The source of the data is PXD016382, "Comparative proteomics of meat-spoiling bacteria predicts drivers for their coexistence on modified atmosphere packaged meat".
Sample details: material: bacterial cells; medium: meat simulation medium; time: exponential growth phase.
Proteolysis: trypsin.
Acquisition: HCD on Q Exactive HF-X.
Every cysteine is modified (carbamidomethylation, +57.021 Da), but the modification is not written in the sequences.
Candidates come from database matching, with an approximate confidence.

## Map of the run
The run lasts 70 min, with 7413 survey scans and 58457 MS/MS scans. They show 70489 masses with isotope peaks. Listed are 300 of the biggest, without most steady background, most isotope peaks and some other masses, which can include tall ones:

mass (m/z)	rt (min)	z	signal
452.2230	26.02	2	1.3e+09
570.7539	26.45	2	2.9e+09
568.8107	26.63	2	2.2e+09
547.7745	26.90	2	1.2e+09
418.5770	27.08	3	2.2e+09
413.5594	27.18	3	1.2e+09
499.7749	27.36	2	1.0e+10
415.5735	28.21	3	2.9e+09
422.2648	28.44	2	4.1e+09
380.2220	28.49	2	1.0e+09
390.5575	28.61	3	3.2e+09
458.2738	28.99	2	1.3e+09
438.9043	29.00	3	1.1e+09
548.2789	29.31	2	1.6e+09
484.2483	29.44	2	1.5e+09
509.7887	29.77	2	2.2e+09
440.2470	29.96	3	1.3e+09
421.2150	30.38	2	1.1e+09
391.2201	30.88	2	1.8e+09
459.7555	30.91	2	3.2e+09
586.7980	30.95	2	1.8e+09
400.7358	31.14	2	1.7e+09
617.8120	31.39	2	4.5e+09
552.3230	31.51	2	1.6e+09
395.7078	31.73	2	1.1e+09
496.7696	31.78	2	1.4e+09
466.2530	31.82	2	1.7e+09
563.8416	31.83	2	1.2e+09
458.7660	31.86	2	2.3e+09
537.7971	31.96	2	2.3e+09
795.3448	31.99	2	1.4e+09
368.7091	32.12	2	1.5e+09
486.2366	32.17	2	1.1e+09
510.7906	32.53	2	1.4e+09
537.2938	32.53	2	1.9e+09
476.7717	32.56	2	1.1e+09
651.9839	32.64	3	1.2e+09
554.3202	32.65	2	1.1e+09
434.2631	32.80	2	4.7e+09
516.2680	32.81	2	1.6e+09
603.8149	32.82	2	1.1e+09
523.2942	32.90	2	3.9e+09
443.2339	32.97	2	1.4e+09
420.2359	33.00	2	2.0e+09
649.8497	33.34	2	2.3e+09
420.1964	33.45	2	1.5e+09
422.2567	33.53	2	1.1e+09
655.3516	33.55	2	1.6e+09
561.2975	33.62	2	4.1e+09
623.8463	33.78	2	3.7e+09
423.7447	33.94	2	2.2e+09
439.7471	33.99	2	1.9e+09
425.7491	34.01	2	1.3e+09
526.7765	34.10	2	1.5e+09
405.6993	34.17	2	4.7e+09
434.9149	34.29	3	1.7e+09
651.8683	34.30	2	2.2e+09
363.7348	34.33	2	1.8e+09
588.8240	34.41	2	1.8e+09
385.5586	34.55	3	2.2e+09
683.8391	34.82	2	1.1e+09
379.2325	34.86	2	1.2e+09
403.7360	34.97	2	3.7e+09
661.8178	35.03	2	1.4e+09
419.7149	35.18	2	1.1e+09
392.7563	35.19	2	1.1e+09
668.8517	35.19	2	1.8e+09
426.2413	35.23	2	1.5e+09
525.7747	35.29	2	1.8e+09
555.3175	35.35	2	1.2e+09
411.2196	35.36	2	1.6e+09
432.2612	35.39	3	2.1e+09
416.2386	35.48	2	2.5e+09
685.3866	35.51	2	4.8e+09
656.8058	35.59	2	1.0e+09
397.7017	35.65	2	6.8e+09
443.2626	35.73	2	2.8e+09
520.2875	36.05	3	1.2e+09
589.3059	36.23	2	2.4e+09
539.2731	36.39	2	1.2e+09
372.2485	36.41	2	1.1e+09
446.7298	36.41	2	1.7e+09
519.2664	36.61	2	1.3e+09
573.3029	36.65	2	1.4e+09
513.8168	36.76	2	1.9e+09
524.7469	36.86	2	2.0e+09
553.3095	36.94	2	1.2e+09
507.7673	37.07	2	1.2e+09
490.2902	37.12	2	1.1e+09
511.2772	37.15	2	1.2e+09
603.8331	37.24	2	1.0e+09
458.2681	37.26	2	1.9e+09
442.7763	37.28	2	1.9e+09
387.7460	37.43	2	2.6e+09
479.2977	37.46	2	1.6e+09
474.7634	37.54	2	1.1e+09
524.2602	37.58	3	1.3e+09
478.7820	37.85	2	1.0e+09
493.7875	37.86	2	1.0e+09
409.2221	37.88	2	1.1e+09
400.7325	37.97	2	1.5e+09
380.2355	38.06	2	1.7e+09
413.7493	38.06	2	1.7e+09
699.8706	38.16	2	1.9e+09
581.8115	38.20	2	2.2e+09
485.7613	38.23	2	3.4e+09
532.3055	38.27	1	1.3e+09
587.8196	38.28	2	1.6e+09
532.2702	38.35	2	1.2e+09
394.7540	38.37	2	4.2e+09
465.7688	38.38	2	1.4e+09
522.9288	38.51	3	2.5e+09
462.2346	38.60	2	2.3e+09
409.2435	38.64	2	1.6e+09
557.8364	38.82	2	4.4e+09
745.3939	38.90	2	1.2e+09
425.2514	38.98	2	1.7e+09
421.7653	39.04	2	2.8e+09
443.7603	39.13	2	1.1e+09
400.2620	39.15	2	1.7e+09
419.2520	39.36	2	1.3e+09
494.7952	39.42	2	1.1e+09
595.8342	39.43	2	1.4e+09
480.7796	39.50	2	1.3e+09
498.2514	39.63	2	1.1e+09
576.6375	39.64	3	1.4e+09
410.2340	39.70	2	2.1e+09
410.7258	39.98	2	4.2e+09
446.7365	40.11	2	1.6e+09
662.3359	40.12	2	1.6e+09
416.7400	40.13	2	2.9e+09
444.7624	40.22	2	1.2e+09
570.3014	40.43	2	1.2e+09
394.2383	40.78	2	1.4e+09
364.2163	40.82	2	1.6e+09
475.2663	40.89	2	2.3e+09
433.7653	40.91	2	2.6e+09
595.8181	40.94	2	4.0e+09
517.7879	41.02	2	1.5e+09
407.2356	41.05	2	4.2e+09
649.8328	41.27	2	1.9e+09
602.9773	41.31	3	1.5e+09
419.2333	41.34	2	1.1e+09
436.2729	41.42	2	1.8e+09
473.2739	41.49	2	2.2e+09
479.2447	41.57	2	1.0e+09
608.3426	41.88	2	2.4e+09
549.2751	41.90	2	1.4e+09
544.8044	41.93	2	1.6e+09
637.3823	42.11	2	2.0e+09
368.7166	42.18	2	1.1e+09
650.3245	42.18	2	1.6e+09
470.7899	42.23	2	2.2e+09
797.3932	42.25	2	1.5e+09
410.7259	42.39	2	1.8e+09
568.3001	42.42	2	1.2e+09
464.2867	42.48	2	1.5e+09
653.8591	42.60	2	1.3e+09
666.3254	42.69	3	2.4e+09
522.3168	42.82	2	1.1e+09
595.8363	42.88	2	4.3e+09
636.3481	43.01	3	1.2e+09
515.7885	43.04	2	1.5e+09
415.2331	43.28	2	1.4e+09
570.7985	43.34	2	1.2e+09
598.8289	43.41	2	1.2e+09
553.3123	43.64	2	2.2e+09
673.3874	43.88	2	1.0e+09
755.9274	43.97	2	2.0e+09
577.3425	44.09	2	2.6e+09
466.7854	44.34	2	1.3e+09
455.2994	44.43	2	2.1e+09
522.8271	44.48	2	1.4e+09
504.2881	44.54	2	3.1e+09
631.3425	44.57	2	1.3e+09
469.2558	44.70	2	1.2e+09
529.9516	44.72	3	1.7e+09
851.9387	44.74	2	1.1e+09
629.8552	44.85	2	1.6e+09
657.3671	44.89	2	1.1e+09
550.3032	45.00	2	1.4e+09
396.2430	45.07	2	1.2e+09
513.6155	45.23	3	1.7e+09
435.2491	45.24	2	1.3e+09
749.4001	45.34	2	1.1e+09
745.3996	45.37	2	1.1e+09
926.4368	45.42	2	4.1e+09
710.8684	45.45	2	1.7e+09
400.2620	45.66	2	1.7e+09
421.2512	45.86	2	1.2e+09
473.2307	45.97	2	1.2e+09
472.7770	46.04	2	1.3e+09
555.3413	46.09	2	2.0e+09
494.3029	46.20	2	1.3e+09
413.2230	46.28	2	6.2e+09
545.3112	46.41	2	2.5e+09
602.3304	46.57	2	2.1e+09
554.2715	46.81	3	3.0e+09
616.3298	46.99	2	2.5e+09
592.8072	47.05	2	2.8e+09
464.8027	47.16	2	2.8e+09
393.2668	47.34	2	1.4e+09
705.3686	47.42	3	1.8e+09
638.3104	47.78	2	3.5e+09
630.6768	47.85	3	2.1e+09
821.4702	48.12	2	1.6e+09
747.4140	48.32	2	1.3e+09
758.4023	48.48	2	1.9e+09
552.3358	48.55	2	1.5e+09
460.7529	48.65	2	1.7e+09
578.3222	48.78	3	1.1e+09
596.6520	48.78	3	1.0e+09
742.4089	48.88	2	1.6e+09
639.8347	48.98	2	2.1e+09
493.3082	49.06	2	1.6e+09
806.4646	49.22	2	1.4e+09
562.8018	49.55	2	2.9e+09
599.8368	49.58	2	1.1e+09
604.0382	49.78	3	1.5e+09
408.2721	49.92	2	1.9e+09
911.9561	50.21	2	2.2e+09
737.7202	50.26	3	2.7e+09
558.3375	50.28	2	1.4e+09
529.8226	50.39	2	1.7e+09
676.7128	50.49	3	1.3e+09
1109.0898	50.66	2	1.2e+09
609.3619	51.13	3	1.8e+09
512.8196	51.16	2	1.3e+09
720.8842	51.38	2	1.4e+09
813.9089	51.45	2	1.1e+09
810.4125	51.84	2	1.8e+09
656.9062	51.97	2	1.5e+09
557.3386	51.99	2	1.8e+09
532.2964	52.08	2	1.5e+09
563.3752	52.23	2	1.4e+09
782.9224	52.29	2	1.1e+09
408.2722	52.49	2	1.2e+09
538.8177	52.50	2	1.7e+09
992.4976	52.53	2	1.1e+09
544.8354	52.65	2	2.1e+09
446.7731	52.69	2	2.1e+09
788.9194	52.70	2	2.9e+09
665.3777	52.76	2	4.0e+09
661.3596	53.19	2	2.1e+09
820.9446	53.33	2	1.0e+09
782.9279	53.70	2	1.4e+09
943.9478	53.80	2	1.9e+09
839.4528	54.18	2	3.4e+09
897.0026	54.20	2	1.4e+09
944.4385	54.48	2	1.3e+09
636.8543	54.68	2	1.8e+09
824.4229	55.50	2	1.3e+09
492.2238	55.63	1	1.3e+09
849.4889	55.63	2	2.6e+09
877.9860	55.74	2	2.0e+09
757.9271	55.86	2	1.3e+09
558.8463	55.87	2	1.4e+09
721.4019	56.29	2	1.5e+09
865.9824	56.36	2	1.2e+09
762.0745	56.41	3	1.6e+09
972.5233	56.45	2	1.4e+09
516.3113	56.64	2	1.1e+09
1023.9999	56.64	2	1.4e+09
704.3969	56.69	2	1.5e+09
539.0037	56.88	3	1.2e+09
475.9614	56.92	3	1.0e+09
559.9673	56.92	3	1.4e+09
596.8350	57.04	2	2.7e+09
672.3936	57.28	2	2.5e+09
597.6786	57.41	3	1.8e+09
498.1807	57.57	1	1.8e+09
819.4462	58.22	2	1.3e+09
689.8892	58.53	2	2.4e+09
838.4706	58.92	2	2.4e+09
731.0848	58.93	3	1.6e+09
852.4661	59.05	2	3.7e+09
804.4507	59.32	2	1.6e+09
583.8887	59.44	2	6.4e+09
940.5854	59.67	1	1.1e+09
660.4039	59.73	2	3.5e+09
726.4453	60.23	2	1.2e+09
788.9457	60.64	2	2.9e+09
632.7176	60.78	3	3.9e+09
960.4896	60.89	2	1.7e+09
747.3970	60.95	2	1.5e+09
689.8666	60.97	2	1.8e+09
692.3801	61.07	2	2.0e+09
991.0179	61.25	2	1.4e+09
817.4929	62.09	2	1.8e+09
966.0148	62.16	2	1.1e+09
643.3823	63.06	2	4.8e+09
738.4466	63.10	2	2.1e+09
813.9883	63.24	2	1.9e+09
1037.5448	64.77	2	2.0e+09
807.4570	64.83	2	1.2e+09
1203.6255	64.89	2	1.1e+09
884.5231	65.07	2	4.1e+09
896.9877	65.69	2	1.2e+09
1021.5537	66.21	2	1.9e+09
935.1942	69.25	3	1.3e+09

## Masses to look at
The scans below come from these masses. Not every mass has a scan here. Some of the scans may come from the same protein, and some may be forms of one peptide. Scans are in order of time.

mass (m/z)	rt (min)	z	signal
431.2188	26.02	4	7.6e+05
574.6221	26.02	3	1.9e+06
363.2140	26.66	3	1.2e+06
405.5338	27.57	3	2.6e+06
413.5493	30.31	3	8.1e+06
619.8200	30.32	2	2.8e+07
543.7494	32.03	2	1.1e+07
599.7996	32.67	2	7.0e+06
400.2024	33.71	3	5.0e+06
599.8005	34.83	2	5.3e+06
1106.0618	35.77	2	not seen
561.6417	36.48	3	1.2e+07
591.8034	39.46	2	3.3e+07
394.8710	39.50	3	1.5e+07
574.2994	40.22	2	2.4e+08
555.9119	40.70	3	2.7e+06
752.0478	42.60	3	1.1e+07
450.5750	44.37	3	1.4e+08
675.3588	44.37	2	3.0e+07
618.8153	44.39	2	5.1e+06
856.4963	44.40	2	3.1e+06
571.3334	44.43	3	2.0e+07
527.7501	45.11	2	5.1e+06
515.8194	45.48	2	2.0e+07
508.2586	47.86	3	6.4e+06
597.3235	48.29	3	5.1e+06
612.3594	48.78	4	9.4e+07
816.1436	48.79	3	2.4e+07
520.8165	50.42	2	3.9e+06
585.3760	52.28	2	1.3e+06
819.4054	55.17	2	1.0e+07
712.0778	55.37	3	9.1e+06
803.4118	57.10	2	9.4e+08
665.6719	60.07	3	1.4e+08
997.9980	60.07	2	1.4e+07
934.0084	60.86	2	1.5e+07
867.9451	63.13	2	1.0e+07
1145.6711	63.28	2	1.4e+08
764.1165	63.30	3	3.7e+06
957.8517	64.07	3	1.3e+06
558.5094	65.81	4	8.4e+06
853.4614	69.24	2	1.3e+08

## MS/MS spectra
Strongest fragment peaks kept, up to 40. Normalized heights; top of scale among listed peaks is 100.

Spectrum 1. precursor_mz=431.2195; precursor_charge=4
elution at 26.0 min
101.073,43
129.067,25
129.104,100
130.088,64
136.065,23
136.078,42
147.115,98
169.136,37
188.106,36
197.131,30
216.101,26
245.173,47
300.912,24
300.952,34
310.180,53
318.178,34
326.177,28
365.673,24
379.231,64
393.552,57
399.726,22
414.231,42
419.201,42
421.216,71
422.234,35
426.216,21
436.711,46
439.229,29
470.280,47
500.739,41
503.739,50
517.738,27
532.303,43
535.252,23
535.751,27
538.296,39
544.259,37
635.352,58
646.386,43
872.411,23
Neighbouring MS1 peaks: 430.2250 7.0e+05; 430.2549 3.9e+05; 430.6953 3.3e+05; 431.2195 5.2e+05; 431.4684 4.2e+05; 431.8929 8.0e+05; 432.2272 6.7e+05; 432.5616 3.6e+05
Peaks accounted for:
101.073: a2
129.067: b2
129.104: y1-H2O
130.088: y1-NH3
136.078: imm. Y
147.115: y1
169.136: PV-CO internal
188.106: QS-CO internal
197.131: PV internal
216.101: QS internal
310.180: y2
318.178: y5++
326.177: PVE internal
365.673: b7++
421.216: y3-H2O
436.711: b9++
439.229: y3
500.739: b10++
535.252: b11-H2O++
535.751: b11-NH3++
538.296: y4
544.259: b11++
635.352: y5
872.411: b9
Top candidate: AGTEHPHAAQSPVEYK, very high, 99%

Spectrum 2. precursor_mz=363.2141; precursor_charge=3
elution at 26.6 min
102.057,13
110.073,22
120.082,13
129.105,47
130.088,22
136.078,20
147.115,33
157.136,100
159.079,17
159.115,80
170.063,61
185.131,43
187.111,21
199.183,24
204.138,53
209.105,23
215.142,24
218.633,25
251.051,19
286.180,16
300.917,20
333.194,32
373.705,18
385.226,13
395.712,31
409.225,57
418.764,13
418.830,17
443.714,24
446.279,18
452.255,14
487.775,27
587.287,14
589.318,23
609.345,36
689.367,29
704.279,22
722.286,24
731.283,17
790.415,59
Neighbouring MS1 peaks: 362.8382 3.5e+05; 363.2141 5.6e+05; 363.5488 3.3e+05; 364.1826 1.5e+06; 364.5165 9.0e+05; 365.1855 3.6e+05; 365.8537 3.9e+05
Peaks accounted for:
129.105: y1-H2O
130.088: y1-NH3
147.115: y1
157.136: a2
185.131: b2
187.111: y2-NH3
204.138: y2
286.180: ALT internal
395.712: y8++
452.255: y9++
487.775: y10++
689.367: y7
790.415: y8
Top candidate: IALTGNKADGK, very high, 99%

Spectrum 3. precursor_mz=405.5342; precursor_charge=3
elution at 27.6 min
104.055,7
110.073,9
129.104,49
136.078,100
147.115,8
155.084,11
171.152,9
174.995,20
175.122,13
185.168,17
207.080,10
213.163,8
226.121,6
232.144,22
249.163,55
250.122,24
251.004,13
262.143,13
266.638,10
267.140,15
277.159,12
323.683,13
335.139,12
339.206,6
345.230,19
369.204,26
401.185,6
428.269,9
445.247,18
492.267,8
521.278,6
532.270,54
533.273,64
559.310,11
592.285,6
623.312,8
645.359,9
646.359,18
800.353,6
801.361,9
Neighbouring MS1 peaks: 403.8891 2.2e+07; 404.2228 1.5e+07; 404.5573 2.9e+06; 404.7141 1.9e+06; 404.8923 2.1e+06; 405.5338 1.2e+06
Peaks accounted for:
104.055: imm. M
175.122: y1
232.144: y2
345.230: y3
428.269: y4-CH4SO
445.247: b5
492.267: y4
559.310: y5-CH4SO
592.285: b6
623.312: y5
Top candidate: KTSGAM(+15.99)MM(+15.99)LGR, high, 85% / another sequence or form, very low, 15%

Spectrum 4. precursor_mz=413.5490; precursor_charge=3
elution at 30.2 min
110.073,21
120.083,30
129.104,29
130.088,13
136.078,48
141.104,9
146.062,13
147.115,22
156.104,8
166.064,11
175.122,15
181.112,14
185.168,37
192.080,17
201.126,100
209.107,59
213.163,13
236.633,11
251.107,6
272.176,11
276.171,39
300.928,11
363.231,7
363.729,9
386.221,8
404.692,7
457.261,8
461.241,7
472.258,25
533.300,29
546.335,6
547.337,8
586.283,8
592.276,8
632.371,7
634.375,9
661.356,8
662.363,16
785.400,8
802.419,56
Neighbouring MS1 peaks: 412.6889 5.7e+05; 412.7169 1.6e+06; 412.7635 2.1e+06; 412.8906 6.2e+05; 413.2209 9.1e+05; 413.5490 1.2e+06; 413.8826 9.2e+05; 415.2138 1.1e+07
Peaks accounted for:
110.073: imm. H
175.122: y1
201.126: a2
276.171: y2
592.276: y5
802.419: y7
Top candidate: DIAHPINSDTR, high, 90%

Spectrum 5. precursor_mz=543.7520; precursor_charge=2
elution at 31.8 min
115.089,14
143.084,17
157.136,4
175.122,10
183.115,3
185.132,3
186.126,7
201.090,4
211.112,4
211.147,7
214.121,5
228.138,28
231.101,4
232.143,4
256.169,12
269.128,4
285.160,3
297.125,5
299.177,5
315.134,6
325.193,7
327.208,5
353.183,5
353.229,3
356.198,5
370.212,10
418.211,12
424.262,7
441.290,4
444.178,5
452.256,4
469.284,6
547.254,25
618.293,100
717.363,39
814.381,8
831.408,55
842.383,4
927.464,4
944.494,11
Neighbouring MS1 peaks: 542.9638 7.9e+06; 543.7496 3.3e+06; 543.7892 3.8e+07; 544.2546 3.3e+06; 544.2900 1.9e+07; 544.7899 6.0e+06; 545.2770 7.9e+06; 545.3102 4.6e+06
Peaks accounted for:
175.122: y1
232.143: y2
Top candidate: TSGAM(+15.99)M(+15.99)MLGR, very low, 30% / TSGAM(+15.99)MM(+15.99)LGR, very low, 20% / TSGAMM(+15.99)M(+15.99)LGR, very low, 5% / another sequence or form, low, 45%
Too few site-determining ions to place the modification firmly.

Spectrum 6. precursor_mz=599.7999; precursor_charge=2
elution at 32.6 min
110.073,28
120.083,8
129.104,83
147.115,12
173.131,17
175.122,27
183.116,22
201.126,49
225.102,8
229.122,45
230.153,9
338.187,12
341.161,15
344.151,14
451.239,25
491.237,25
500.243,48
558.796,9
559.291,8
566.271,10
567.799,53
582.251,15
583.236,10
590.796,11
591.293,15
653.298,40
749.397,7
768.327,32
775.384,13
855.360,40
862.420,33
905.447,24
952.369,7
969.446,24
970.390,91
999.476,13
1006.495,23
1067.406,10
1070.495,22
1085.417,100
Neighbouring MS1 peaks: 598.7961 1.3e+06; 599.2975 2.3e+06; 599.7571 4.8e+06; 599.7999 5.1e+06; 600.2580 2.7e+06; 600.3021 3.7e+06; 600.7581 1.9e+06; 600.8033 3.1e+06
Peaks accounted for:
175.122: y1
230.153: b2
590.796: parent-H2O++
591.293: parent-H2O++ isotope
969.446: y9
1070.495: y10
Top candidate: KTSGAM(+15.99)MMLGR, very low, 35% / KTSGAMM(+15.99)MLGR, very low, 30% / KTSGAMMM(+15.99)LGR, very low, 20%
Too few site-determining ions to place the modification firmly.

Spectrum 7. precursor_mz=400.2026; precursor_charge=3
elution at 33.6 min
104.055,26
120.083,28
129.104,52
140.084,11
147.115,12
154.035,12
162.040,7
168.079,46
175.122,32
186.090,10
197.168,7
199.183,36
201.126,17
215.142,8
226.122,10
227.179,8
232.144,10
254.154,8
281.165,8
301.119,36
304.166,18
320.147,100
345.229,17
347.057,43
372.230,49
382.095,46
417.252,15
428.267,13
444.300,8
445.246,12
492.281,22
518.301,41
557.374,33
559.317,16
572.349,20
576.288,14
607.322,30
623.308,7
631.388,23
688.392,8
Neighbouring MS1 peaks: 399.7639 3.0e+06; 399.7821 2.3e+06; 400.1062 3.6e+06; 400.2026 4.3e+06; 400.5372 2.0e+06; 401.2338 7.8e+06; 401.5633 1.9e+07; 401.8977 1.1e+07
Relative to scan 3, the neutral mass is about 15.99 Da lighter. The peaks in common include scan 3's b5, y1, y2, y3 and y5. Shifted by that mass: scan 3's b6 to 576.288.
Peaks accounted for:
104.055: imm. M
175.122: y1
232.144: y2
345.229: y3
417.252: a5
428.267: y4-CH4SO
445.246: b5
576.288: b6
623.308: y5
Top candidate: KTSGAMMM(+15.99)LGR, low, 50% / KTSGAMM(+15.99)MLGR, very low, 35%
Too few site-determining ions to place the modification firmly.

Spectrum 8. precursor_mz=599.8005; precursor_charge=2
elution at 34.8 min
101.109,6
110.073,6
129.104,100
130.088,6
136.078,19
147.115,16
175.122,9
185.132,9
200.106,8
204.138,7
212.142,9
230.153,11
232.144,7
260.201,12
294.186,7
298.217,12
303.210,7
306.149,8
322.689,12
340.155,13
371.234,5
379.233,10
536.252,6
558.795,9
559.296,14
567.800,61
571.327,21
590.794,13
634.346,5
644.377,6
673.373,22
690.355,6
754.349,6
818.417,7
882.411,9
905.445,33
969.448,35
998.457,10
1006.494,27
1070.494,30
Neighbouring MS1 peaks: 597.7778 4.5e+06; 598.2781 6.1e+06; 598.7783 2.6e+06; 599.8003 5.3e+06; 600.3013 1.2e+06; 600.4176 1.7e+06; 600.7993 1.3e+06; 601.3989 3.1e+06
Peaks accounted for:
101.109: a1
175.122: y1
212.142: b2-H2O
230.153: b2
232.144: y2
567.800: parent-CH4SO++
590.794: parent-H2O++
690.355: y6-CH4SO
754.349: y6
818.417: y8-CH4SO
882.411: y8
905.445: y9-CH4SO
969.448: y9
1006.494: y10-CH4SO
1070.494: y10
Top candidate: KTSGAM(+15.99)MMLGR, very low, 35% / KTSGAMM(+15.99)MLGR, very low, 30% / KTSGAMMM(+15.99)LGR, very low, 30%
Too few site-determining ions to place the modification firmly.

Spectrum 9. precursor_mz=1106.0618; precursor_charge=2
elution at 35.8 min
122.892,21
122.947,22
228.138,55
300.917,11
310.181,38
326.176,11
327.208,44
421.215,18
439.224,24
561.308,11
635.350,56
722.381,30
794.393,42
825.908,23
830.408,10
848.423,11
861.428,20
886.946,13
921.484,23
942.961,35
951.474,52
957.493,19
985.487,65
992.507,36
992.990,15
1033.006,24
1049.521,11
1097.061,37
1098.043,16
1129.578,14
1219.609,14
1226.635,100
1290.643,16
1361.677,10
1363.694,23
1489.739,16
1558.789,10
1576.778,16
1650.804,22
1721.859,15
Compared with scan 1, the neutral mass is about 489.26 Da heavier. The peaks in common include scan 1's y2, y3 and y5. Moved by the same mass: that scan's b9 to 1361.677 (b13 here).
Peaks accounted for:
228.138: b2
310.181: y2
326.176: PVE internal
327.208: b3
421.215: y3-H2O
439.224: y3
561.308: b5
635.350: y5
722.381: y6
825.908: y15++
830.408: b8-H2O
848.423: b8
861.428: y16++
886.946: b17++
921.484: y8
942.961: y17++
951.474: b18++
957.493: a9
985.487: b9
992.507: y9
1033.006: b19++
1049.521: y19++
1097.061: parent-H2O++
1129.578: y10
1219.609: b11
1226.635: y11
1290.643: b12
1361.677: b13
1363.694: y12
1489.739: b14
1576.778: b15
1650.804: y15
1721.859: y16
Top candidate: LNVYAGTEHPHAAQSPVEYK, very high, 99%

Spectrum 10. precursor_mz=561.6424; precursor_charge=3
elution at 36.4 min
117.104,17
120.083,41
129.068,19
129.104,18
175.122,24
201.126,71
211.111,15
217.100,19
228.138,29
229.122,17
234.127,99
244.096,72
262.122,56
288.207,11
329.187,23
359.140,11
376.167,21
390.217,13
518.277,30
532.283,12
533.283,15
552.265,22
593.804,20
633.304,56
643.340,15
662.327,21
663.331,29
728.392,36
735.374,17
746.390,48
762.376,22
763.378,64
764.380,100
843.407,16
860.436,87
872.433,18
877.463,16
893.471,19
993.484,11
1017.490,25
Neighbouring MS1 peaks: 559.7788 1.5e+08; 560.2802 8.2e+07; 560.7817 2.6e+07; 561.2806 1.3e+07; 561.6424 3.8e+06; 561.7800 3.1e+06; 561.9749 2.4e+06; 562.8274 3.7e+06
Peaks accounted for:
175.122: y1
211.111: b2-NH3
228.138: b2
593.804: y12++
643.340: y13++
728.392: y15++
735.374: y7
746.390: b16-NH3++
872.433: y8
Top candidate: VQGLVSGAVHSTGDTVR, high, 90%

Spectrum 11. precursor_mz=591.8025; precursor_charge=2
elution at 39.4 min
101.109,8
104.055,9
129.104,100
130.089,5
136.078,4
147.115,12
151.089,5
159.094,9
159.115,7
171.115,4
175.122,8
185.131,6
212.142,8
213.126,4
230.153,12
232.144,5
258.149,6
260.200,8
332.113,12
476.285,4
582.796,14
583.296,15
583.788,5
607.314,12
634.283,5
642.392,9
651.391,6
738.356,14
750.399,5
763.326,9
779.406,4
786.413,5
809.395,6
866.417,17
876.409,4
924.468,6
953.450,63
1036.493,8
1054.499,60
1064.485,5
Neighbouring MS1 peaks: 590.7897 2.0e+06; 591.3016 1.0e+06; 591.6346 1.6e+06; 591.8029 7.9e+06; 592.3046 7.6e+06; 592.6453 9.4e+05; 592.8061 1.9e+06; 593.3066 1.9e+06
Peaks accounted for:
101.109: a1
104.055: imm. M
171.115: LG internal
175.122: y1
212.142: b2-H2O
213.126: b2-NH3
230.153: b2
232.144: y2
582.796: parent-H2O++
583.296: parent-H2O++ isotope
607.314: y5
738.356: y6
809.395: y7
866.417: y8
953.450: y9
1036.493: y10-H2O
1054.499: y10
Top candidate: KTSGAMMMLGR, very high, 99%

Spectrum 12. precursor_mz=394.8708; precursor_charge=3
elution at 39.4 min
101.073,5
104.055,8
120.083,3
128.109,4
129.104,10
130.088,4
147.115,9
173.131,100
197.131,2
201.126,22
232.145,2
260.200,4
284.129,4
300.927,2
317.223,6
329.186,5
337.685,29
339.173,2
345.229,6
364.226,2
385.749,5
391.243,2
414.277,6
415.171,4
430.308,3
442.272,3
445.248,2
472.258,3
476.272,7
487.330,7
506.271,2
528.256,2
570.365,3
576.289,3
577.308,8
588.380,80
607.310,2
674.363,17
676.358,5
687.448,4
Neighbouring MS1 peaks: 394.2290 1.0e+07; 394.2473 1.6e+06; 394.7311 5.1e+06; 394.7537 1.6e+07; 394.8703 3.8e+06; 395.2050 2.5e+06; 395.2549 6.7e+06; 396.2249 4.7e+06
Compared with scan 3, this peptide measures about 31.99 Da lighter. Shared peaks include scan 3's b5, y2 and y3.
Peaks accounted for:
104.055: imm. M
232.145: y2
345.229: y3
445.248: b5
476.272: y4
576.289: b6
607.310: y5
Top candidate: KTSGAMMMLGR, high, 90%
Probably co-isolated: TVTGLGLK [z=2] - y1 147.115, b2 201.126, y2 260.200, y3 317.223, y4 430.308, y5 487.330, y6 588.380, y7 687.448

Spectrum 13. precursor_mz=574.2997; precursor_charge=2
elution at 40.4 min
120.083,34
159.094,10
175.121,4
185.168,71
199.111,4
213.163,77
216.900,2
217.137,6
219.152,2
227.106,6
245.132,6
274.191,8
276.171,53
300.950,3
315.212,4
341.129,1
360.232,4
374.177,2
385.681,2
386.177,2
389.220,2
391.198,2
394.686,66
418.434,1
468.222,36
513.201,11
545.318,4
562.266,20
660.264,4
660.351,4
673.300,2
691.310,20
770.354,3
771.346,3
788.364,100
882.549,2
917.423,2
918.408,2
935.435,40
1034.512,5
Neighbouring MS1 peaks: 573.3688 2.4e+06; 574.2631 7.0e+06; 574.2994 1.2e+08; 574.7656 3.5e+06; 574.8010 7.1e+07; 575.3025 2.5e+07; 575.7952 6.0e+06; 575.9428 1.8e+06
Peaks accounted for:
120.083: imm. F
175.121: y1
185.168: a2
199.111: PE-CO internal
213.163: b2
217.137: FP-CO internal
227.106: PE internal
245.132: FP internal
276.171: y2
360.232: b3
374.177: FPE internal
385.681: y7-H2O++
391.198: y3
394.686: y7++
468.222: y8++
513.201: PEGND internal
562.266: y5
673.300: y6-H2O
691.310: y6
770.354: y7-H2O
788.364: y7
917.423: y8-H2O
918.408: y8-NH3
935.435: y8
1034.512: y9
Top candidate: IVFPEGNDTR, very high, 99%

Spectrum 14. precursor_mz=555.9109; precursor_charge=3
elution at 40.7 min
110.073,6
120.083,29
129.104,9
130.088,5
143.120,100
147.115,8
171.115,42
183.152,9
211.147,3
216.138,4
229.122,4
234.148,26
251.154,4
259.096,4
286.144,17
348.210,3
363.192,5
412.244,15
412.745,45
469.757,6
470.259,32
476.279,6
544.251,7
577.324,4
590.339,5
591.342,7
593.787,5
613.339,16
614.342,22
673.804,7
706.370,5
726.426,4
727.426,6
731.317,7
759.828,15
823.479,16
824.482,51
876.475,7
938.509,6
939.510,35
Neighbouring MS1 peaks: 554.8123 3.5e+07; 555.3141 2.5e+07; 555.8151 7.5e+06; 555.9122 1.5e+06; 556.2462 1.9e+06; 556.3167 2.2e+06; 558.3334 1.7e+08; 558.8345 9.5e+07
Peaks accounted for:
120.083: imm. F
544.251: y8++
593.787: y9++
673.804: y10++
731.317: y11++
759.828: y12++
Top candidate: FGDCVYSDDEFRR, high, 90%
Probably co-isolated: GIDPIHLESK [z=2] - y1 147.115, b2 171.115, y2 234.148, b3 286.144, y3 363.192, y4 476.279, y5 613.339, y6 726.426, y7 823.479, y8 938.509

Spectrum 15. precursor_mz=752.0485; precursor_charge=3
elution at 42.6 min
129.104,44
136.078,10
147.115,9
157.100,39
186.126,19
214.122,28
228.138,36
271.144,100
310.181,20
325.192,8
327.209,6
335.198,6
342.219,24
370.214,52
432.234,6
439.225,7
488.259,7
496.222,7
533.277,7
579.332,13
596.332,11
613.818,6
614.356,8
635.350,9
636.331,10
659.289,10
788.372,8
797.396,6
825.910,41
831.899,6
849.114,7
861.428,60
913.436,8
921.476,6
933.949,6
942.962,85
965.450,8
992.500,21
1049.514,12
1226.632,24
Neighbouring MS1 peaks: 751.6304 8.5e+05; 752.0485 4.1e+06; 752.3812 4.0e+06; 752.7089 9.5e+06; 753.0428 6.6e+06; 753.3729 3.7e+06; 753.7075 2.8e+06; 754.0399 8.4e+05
Compared with scan 9, the neutral mass is about 43.01 Da heavier. The peaks in common include that scan's y3, y5, y8, y11, y15++, y16++, y17++ and y19++. Moved by the same mass: that scan's b3 to 370.214.
Peaks accounted for:
129.104: a1
136.078: imm. Y
147.115: y1
157.100: b1
186.126: NV-CO internal
214.122: NV internal
271.144: b2
310.181: y2
342.219: a3
370.214: b3
439.225: y3
533.277: b4
613.818: y11++
635.350: y5
797.396: y14++
825.910: y15++
861.428: y16++
921.476: y8
933.949: y17-H2O++
942.962: y17++
1049.514: y19++
1226.632: y11
Top candidate: (+43.01)-LNVYAGTEHPHAAQSPVEYK, high, 90%

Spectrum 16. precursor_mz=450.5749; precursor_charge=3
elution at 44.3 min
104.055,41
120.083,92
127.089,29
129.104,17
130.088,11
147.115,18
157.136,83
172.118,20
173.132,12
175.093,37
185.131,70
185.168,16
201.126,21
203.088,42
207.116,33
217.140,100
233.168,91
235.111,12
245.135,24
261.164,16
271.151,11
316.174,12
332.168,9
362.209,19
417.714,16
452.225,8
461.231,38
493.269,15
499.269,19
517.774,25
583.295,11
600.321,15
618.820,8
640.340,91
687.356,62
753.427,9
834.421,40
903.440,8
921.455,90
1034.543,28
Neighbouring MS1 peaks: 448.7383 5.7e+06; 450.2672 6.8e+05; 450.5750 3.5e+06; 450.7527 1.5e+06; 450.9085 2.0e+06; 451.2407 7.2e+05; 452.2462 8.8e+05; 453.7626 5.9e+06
Peaks accounted for:
104.055: imm. M
120.083: imm. F
129.104: y1-H2O
130.088: y1-NH3
147.115: y1
157.136: a2
175.093: AM-CO internal
185.131: b2
201.126: y2-NH3
203.088: AM internal
207.116: SF-CO internal
217.140: ML-CO internal
235.111: SF internal
245.135: ML internal
316.174: b3
332.168: MLS internal
362.209: y4
417.714: y8++
452.225: y9-H2O++
461.231: y9++
499.269: y5
517.774: y10++
583.295: y11++
600.321: y6
618.820: y12++
687.356: y7
834.421: y8
903.440: y9-H2O
921.455: y9
1034.543: y10
Top candidate: IAMLSFSTHGSAK, very high, 99%

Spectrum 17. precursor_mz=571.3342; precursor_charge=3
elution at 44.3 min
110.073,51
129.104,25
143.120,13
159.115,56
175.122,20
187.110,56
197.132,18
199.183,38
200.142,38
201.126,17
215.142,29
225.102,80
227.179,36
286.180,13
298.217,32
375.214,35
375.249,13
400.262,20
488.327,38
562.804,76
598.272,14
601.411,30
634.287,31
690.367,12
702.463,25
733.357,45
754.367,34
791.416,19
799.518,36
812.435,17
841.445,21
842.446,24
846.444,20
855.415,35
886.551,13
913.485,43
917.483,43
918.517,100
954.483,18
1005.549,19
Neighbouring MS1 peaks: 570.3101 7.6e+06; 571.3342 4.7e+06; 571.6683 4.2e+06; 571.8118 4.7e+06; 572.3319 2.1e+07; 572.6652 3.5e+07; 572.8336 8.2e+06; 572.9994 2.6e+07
Peaks accounted for:
175.122: y1
215.142: a2
400.262: y7++
488.327: y4
601.411: y5
702.463: y6
799.518: y7
886.551: y8
913.485: b8
Top candidate: ELEKPTQSPTLILSR, high, 90%

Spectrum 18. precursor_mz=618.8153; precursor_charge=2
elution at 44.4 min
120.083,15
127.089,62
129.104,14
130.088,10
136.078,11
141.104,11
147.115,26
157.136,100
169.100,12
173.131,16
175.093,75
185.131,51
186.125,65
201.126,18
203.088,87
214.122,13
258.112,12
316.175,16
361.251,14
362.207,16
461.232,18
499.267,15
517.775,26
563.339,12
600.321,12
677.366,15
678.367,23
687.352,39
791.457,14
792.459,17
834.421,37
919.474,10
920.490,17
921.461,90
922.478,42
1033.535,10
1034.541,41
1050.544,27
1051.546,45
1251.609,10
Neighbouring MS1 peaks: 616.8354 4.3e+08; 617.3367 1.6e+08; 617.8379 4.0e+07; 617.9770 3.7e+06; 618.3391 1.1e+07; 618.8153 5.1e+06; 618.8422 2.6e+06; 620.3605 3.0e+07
Compared with scan 16, the neutral mass is about 113.09 Da lighter. The two peak together, so the shorter may have broken off the longer in the ion source. Shared peaks include scan 16's y5, y6, y7, y8, y9, y9++, y10 and y10++. Moved by the same mass: that scan's b3 to 203.088 (b2 here).
Peaks accounted for:
120.083: imm. F
129.104: y1-H2O
130.088: y1-NH3
147.115: y1
175.093: a2
201.126: y2-NH3
203.088: b2
316.175: b3
362.207: y4
461.232: y9++
499.267: y5
517.775: y10++
600.321: y6
687.352: y7
834.421: y8
921.461: y9
1034.541: y10
Top candidate: AMLSFSTHGSAK, very high, 99%

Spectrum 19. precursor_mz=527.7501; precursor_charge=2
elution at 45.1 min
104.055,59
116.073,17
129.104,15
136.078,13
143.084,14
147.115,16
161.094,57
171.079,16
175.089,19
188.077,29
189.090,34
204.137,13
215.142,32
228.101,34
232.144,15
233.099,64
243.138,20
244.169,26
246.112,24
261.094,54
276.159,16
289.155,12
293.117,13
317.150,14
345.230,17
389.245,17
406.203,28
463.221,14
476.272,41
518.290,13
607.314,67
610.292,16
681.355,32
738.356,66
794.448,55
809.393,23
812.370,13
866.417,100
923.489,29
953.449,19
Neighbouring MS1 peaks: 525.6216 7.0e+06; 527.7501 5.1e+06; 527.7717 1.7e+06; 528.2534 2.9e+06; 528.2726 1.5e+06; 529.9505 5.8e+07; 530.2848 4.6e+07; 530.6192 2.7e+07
Against scan 11, the neutral mass is about 128.10 Da lighter. Recurring here: that scan's y2, y5, y6, y7, y8 and y9.
Peaks accounted for:
104.055: imm. M
161.094: a2
171.079: b2-H2O
189.090: b2
228.101: b3-H2O
232.144: y2
246.112: b3
289.155: a4
317.150: b4
345.230: y3
476.272: y4
607.314: y5
738.356: y6
809.393: y7
866.417: y8
953.449: y9
Top candidate: TSGAMMMLGR, high, 90%

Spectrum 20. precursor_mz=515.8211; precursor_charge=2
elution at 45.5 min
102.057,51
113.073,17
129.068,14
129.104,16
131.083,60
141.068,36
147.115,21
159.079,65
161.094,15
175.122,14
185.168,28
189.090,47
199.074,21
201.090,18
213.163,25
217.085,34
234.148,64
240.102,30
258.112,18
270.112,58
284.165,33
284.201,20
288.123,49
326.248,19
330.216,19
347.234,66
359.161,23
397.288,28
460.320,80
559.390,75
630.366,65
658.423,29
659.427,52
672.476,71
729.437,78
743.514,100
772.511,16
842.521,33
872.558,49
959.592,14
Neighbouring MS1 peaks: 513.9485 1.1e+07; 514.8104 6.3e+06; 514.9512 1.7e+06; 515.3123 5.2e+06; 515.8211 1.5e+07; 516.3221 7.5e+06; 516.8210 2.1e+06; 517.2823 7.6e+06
Peaks accounted for:
102.057: imm. E
129.104: y1-H2O
131.083: a2
141.068: b2-H2O
147.115: y1
159.079: b2
185.168: LV-CO internal
189.090: SE-CO internal
199.074: SE-H2O internal
201.090: EA internal
213.163: LV internal
217.085: SE internal
234.148: y2
270.112: b3-H2O
284.201: ALV internal
288.123: b3
326.248: LVI internal
347.234: y3
359.161: b4
397.288: ALVI internal
460.320: y4
559.390: y5
672.476: y6
743.514: y7
872.558: y8
959.592: y9
Top candidate: ASEALVIISK, very high, 99%

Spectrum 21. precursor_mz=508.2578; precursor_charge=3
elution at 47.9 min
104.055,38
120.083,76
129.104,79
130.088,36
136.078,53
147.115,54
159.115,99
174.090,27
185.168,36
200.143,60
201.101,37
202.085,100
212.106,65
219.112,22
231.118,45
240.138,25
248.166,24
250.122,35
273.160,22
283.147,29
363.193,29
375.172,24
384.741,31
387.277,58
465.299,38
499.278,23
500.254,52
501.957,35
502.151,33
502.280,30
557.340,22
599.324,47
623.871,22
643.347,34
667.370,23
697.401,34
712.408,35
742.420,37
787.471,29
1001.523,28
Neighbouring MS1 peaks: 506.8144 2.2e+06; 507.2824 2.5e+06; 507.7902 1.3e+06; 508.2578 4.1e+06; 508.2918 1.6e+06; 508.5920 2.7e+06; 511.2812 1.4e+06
Peaks accounted for:
104.055: imm. M
120.083: imm. F
129.104: y1-H2O
130.088: y1-NH3
136.078: imm. Y
147.115: y1
212.106: b2
363.193: y3
375.172: b3
500.254: y4
599.324: y5
712.408: y6
1001.523: y9
Top candidate: PNYFGTMLVHTDK, very high, 99%

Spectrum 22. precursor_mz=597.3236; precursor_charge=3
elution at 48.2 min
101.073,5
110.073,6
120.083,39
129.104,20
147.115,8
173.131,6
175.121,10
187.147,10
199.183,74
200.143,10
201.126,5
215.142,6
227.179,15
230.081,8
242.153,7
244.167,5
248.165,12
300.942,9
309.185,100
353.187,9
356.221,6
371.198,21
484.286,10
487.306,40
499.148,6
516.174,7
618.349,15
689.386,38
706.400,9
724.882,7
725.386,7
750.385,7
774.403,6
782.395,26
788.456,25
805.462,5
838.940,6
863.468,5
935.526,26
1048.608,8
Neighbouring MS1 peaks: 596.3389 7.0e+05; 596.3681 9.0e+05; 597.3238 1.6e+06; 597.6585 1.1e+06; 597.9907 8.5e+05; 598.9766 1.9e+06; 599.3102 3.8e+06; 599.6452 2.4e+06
Peaks accounted for:
120.083: imm. F
175.121: y1
199.183: a2
227.179: b2
230.081: ND internal
487.306: y4
618.349: y5
689.386: y6
724.882: y13++
725.386: y13++ isotope
782.395: y14++
788.456: y7
838.940: y15++
935.526: y8
1048.608: y9
Top candidate: IIDGNNDLFVAMPSKR, very high, 99%

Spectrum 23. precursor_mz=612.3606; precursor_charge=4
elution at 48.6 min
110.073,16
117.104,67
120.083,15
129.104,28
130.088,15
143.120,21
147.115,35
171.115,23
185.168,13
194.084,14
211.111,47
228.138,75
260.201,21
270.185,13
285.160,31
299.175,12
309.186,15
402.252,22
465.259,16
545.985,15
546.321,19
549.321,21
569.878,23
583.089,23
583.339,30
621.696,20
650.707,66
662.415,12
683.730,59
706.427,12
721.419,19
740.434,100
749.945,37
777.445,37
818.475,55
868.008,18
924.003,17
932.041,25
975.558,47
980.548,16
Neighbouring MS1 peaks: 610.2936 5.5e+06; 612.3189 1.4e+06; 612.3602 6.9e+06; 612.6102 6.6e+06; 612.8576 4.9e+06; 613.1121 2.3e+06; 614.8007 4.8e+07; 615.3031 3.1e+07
Peaks accounted for:
110.073: imm. H
129.104: y1-H2O
130.088: y1-NH3
143.120: GL-CO internal
147.115: y1
171.115: GL internal
211.111: b2-NH3
228.138: b2
260.201: y2
270.185: GLV internal
285.160: b3
299.175: QGL internal
545.985: y15+++
546.321: y15+++ isotope
569.878: y10++
621.696: y18+++
650.707: y19+++
683.730: y20+++
706.427: y13++
721.419: y21+++
740.434: y22+++
749.945: y14++
818.475: y15++
868.008: y16++
932.041: y18++
975.558: y19++
Top candidate: VQGLVSGAVHSTGDTVRPALQIIK, very high, 99%

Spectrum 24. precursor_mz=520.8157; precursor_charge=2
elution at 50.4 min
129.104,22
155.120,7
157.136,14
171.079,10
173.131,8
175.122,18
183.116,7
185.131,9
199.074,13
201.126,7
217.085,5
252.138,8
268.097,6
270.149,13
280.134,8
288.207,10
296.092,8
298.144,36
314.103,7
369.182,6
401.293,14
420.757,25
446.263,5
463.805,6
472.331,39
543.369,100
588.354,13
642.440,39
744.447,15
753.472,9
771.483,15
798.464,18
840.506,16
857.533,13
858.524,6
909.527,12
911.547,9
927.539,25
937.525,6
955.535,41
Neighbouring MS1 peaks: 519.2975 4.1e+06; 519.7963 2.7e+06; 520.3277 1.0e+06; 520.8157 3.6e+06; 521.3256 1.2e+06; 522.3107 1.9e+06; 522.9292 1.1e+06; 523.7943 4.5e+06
Peaks accounted for:
157.136: AI-CO internal
171.079: S(-18.01)E-CO internal
173.131: a2
175.122: y1
183.116: b2-H2O
185.131: AI internal
199.074: S(-18.01)E internal
201.126: b2
252.138: b3-H2O
270.149: b3
280.134: S(-18.01)EV-H2O internal
288.207: y2
298.144: S(-18.01)EV internal
369.182: S(-18.01)EVA internal
401.293: y3
420.757: y8++
472.331: y4
543.369: y5
642.440: y6
753.472: y7-H2O
771.483: y7
840.506: y8
909.527: y9-H2O
927.539: y9
Top candidate: LSS(-18.01)EVAAILR, high, 85% / another sequence or form, very low, 15%

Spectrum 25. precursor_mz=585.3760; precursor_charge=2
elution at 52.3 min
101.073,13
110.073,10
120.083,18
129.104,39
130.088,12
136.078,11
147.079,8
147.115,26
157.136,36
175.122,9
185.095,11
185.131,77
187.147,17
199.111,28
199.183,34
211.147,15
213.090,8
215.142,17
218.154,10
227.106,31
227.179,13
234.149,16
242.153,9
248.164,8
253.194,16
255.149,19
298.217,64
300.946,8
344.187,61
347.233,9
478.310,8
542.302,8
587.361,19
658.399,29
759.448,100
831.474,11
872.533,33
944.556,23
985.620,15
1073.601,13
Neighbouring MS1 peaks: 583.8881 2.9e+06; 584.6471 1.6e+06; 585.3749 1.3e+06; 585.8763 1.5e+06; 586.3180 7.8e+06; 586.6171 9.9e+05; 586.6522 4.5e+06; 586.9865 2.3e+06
Peaks accounted for:
101.073: imm. Q
129.104: y1-H2O
130.088: y1-NH3
147.115: y1
157.136: a2
185.131: b2
187.147: IT-CO internal
199.183: LI-CO internal
215.142: IT internal
218.154: y2
227.179: LI internal
242.153: AVA internal
298.217: b3
587.361: y6
658.399: y7
759.448: y8
872.533: y9
985.620: y10
Top candidate: LALITAAQAVAK, very high, 99%

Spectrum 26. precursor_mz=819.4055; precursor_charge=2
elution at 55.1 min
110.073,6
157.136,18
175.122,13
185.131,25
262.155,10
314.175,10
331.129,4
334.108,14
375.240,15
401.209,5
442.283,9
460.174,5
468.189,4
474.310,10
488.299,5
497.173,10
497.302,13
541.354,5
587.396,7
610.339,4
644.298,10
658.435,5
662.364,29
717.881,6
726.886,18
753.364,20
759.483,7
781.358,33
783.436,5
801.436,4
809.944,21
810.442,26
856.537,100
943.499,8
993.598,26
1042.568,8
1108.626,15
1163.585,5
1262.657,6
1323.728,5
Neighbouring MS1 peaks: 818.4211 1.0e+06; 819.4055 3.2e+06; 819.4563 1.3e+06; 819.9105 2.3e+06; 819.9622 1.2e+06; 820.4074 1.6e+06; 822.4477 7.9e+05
Peaks accounted for:
175.122: y1
314.175: VVD internal
334.108: b2
442.283: y4
497.173: b3
541.354: y5
943.499: y9
1042.568: y10
Top candidate: DW(+31.99)YVVDATDVPLGR, high, 90%

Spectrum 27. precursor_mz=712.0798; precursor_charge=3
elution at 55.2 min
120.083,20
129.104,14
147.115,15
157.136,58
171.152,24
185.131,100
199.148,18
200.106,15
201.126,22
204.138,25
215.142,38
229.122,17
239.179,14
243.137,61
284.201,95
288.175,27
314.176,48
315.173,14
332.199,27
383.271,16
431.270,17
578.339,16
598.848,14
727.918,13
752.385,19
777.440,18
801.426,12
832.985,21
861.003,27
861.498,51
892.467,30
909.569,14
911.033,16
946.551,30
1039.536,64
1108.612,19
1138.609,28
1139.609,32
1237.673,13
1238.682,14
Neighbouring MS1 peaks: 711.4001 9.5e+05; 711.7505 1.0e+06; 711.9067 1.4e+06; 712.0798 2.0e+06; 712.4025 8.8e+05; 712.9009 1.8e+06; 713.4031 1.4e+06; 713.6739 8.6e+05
Peaks accounted for:
215.142: a2
243.137: b2
314.176: b3
727.918: y13++
801.426: y7
832.985: y15++
861.498: y16++
911.033: y17++
946.551: y18++
Top candidate: LEAVGPILQGLNKPVN(+0.98)DLSR, moderate, 80% / another sequence or form, very low, 20%

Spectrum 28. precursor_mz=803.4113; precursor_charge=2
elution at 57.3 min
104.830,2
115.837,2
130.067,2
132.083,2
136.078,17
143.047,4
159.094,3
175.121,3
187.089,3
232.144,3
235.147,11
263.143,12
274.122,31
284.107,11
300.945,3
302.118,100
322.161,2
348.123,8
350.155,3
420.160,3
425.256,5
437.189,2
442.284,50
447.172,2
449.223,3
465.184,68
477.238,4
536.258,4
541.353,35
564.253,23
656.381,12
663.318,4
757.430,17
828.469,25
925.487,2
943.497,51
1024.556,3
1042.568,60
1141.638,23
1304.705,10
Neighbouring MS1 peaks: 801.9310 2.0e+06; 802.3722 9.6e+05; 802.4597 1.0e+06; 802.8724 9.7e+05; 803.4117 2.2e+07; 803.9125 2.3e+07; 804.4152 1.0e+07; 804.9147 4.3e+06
Relative to scan 26, the neutral mass is about 31.99 Da lighter. Shared peaks include that scan's y1, y4, y5, y9 and y10. Moved by the same mass: that scan's b2 to 302.118, b3 to 465.184.
Peaks accounted for:
136.078: imm. Y
159.094: imm. W
175.121: y1
232.144: y2
235.147: YV-CO internal
263.143: YV internal
274.122: a2
284.107: b2-H2O
302.118: b2
322.161: WY-CO internal
350.155: WY internal
425.256: y4-NH3
437.189: a3
442.284: y4
447.172: b3-H2O
449.223: WYV internal
465.184: b3
477.238: YVVD internal
536.258: a4
541.353: y5
564.253: b4
656.381: y6
663.318: b5
757.430: y7
828.469: y8
925.487: y9-H2O
943.497: y9
1024.556: y10-H2O
1042.568: y10
1141.638: y11
1304.705: y12
Top candidate: DWYVVDATDVPLGR, very high, 99%

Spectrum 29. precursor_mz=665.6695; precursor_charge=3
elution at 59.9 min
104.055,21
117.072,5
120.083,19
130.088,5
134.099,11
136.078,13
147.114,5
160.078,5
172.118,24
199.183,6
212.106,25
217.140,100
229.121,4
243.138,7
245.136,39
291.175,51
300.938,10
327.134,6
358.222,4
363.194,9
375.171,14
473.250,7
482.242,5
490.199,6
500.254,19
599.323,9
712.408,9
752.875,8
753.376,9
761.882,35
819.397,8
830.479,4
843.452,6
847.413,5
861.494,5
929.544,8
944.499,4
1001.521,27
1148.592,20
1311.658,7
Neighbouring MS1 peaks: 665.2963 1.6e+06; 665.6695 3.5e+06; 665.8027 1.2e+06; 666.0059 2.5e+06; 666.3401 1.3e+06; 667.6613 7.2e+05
Against scan 21, the neutral mass is about 472.24 Da heavier. Shared peaks include that scan's y1, y3, y4, y5, y6 and y9. Moved by the same mass: that scan's b3 to 847.413 (b7 here).
Peaks accounted for:
104.055: imm. M
120.083: imm. F
130.088: y1-NH3
136.078: imm. Y
147.114: y1
212.106: PN internal
217.140: a2
229.121: LD internal
245.136: b2
327.134: DPN internal
358.222: b3
363.194: y3
375.171: PNY internal
473.250: b4
482.242: y4-H2O
490.199: DPNY internal
500.254: y4
599.323: y5
712.408: y6
752.875: y13-H2O++
753.376: y13-NH3++
761.882: y13++
819.397: y14++
843.452: y7
847.413: b7
944.499: y8
1001.521: y9
1148.592: y10
1311.658: y11
Top candidate: MLLDPNYFGTMLVHTDK, very high, 99%

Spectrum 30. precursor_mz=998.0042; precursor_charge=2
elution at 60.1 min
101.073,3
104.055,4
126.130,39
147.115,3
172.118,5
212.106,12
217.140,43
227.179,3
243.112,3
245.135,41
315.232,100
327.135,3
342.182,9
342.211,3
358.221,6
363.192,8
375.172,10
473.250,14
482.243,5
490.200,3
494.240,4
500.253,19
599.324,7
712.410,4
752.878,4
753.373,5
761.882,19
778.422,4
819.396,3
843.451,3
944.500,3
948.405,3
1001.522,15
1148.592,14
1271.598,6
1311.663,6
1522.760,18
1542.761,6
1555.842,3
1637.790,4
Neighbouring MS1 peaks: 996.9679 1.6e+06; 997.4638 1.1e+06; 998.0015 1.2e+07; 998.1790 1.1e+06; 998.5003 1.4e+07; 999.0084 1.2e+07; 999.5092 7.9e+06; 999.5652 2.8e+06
The same neutral mass as scan 29, at another charge and at about the same time. Recurring here: scan 29's y6, y7, y8, y9, y10, y11, y13++ and y14++.
Peaks accounted for:
104.055: imm. M
147.115: y1
212.106: PN internal
217.140: a2
227.179: LL internal
245.135: b2
327.135: DPN internal
358.221: b3
363.192: y3
375.172: PNY internal
473.250: b4
482.243: y4-H2O
490.200: DPNY internal
500.253: y4
599.324: y5
712.410: y6
752.878: y13-H2O++
753.373: y13-NH3++
761.882: y13++
819.396: y14++
843.451: y7
944.500: y8
1001.522: y9
1148.592: y10
1311.663: y11
1522.760: y13
1637.790: y14
Top candidate: MLLDPNYFGTMLVHTDK, very high, 99%

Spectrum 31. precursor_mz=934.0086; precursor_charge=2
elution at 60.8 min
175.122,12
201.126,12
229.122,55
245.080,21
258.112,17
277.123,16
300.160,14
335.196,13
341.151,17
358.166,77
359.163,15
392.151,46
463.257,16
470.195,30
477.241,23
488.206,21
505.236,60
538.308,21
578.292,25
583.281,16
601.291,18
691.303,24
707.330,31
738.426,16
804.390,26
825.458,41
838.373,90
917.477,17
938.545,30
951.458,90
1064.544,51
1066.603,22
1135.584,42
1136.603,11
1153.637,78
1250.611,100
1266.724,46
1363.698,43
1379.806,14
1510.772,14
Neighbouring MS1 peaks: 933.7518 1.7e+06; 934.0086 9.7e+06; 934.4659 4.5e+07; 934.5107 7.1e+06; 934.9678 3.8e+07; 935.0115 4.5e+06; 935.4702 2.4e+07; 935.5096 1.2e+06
Peaks accounted for:
175.122: y1
341.151: b3-H2O
359.163: b3
470.195: b4-H2O
488.206: b4
538.308: y4
583.281: b5-H2O
601.291: b5
738.426: y6
825.458: y7
938.545: y8
1066.603: y9
1136.603: y10-NH3
1153.637: y10
1266.724: y11
1379.806: y12
Top candidate: ETQELLSQLSSLSYIR, very high, 99%
Probably co-isolated: IDEFIDALIMEDQTSK [z=2] - b2 229.122, y3 335.196, b3 358.166, y4 463.257, b4 505.236, y6 707.330, b7 804.390, y7 838.373, b8 917.477, y8 951.458, y9 1064.544, y10 1135.584, y11 1250.611, y12 1363.698, y13 1510.772

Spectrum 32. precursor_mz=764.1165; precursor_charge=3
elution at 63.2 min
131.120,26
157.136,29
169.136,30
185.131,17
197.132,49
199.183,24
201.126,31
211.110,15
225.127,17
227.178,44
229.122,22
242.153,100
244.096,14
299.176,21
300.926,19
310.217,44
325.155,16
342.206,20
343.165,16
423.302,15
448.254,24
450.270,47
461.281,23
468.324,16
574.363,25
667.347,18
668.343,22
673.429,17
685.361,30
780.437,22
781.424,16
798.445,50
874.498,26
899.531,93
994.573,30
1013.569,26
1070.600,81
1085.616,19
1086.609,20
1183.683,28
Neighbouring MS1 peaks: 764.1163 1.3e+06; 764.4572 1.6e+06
Peaks accounted for:
157.136: IA-CO internal
169.136: PV-CO internal
185.131: IA internal
197.132: PV internal
199.183: LL-CO internal
201.126: y2-NH3
211.110: EV-H2O internal
225.127: b2-NH3
227.178: LL internal
229.122: EV internal
242.153: b2
310.217: VIP internal
342.206: EVI internal
423.302: IPVL internal
450.270: y9++
461.281: y5
574.363: y6
667.347: b7-H2O
673.429: y7
685.361: b7
780.437: b8-H2O
781.424: b8-NH3
798.445: b8
899.531: y9
994.573: b10
1013.569: y10
1070.600: y11
1183.683: y12
Top candidate: LQAEGSVIPVLLGNPEVIAATAK, high, 90%

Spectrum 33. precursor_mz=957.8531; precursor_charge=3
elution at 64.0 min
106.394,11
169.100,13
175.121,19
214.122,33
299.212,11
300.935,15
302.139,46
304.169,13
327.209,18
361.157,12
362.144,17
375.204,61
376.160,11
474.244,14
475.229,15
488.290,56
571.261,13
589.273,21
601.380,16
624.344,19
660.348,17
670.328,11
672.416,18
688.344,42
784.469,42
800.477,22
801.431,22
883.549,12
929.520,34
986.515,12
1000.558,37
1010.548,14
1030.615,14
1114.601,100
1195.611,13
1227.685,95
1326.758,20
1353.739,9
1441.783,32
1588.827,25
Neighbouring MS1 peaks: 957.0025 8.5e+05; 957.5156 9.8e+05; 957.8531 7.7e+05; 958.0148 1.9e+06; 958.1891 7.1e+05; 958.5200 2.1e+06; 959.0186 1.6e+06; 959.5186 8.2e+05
Peaks accounted for:
784.469: y7
1195.611: b11
Top candidate: EARPDLIVDGEIQFDAAFVPEVAQLK with an M+1 precursor, very low, 35% / another sequence or form, moderate, 65%

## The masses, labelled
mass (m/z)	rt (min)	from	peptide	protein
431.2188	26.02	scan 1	AGTEHPHAAQSPVEYK	rplM
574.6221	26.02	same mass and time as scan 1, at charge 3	AGTEHPHAAQSPVEYK	rplM
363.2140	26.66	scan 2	IALTGNKADGK	rplM
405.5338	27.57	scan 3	KTSGAM(+15.99)MM(+15.99)LGR	pta
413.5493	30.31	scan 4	DIAHPINSDTR	spoVG
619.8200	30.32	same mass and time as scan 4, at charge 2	DIAHPINSDTR	spoVG
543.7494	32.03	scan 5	TSGAM(+15.99)M(+15.99)MLGR (only a guess)	pta, if the peptide is right
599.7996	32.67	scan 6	KTSGAM(+15.99)MMLGR (site uncertain)	pta
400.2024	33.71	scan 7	KTSGAMMM(+15.99)LGR (site uncertain)	pta
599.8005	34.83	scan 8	KTSGAM(+15.99)MMLGR (site uncertain)	pta
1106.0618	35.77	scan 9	LNVYAGTEHPHAAQSPVEYK	rplM
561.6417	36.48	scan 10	VQGLVSGAVHSTGDTVR	pta
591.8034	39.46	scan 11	KTSGAMMMLGR	pta
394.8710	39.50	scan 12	KTSGAMMMLGR	pta
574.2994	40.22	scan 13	IVFPEGNDTR	pta
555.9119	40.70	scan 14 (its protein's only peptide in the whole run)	FGDCVYSDDEFRR	Uncharacterized protein (A0A291BVV4) (rests on one peptide)
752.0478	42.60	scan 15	(+43.01)-LNVYAGTEHPHAAQSPVEYK	rplM
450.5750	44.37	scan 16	IAMLSFSTHGSAK	pta
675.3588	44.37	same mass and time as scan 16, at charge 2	IAMLSFSTHGSAK	pta
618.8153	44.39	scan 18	AMLSFSTHGSAK	pta
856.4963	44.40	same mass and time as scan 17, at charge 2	ELEKPTQSPTLILSR	Bacteriocin immunity protein (A0A291BVE8)
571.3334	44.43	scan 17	ELEKPTQSPTLILSR	Bacteriocin immunity protein (A0A291BVE8)
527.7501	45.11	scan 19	TSGAMMMLGR	pta
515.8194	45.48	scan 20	ASEALVIISK	Bacteriocin immunity protein (A0A291BVE8)
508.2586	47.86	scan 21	PNYFGTMLVHTDK	pta
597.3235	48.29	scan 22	IIDGNNDLFVAMPSKR	spoVG
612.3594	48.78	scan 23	VQGLVSGAVHSTGDTVRPALQIIK	pta
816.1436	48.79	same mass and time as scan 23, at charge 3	VQGLVSGAVHSTGDTVRPALQIIK	pta
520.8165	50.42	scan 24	LSS(-18.01)EVAAILR	rplM
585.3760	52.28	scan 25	LALITAAQAVAK	pta
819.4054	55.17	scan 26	DW(+31.99)YVVDATDVPLGR	rplM
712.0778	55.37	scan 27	LEAVGPILQGLNKPVN(+0.98)DLSR (uncertain)	pta, if the peptide is right
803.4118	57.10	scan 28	DWYVVDATDVPLGR	rplM
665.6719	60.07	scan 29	MLLDPNYFGTMLVHTDK	pta
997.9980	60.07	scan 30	MLLDPNYFGTMLVHTDK	pta
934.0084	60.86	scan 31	ETQELLSQLSSLSYIR	Bacteriocin immunity protein (A0A291BVE8)
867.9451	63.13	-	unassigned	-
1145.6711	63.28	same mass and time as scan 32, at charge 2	LQAEGSVIPVLLGNPEVIAATAK	pta
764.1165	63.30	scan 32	LQAEGSVIPVLLGNPEVIAATAK	pta
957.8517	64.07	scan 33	EARPDLIVDGEIQFDAAFVPEVAQLK with an M+1 precursor (only a guess)	pta, if the peptide is right
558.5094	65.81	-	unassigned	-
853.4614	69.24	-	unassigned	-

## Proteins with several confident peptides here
- Scans 1, 2, 9, 15, 24, 26 and 28: 5 peptides of Large ribosomal subunit protein uL13 (rplM, A0A1D2KUI6). These scans cover residues 15-38, 63-73 and 123-142 of its 145 residues.
- Scans 3, 6, 7, 8, 10, 11, 12, 13, 16, 18, 19, 21, 23, 25, 29, 30 and 32: 11 peptides of Phosphate acetyltransferase (pta, A0A1D2L2U4). These scans cover residues 19-28, 36-58, 101-141, 148-158, 198-210 and 314-325 of its 325 residues. Scans 5, 27 and 33 may belong here too.
- Scans 4 and 22: 2 peptides of Putative septation protein SpoVG (spoVG, A0A2X0PUR9). These scans cover residues 36-51 and 59-69 of its 104 residues.
- Scans 17, 20 and 31: 3 peptides of Bacteriocin immunity protein (CNY62_01410, A0A291BVE8). These scans cover residues 21-30, 53-67 and 86-101 of its 104 residues.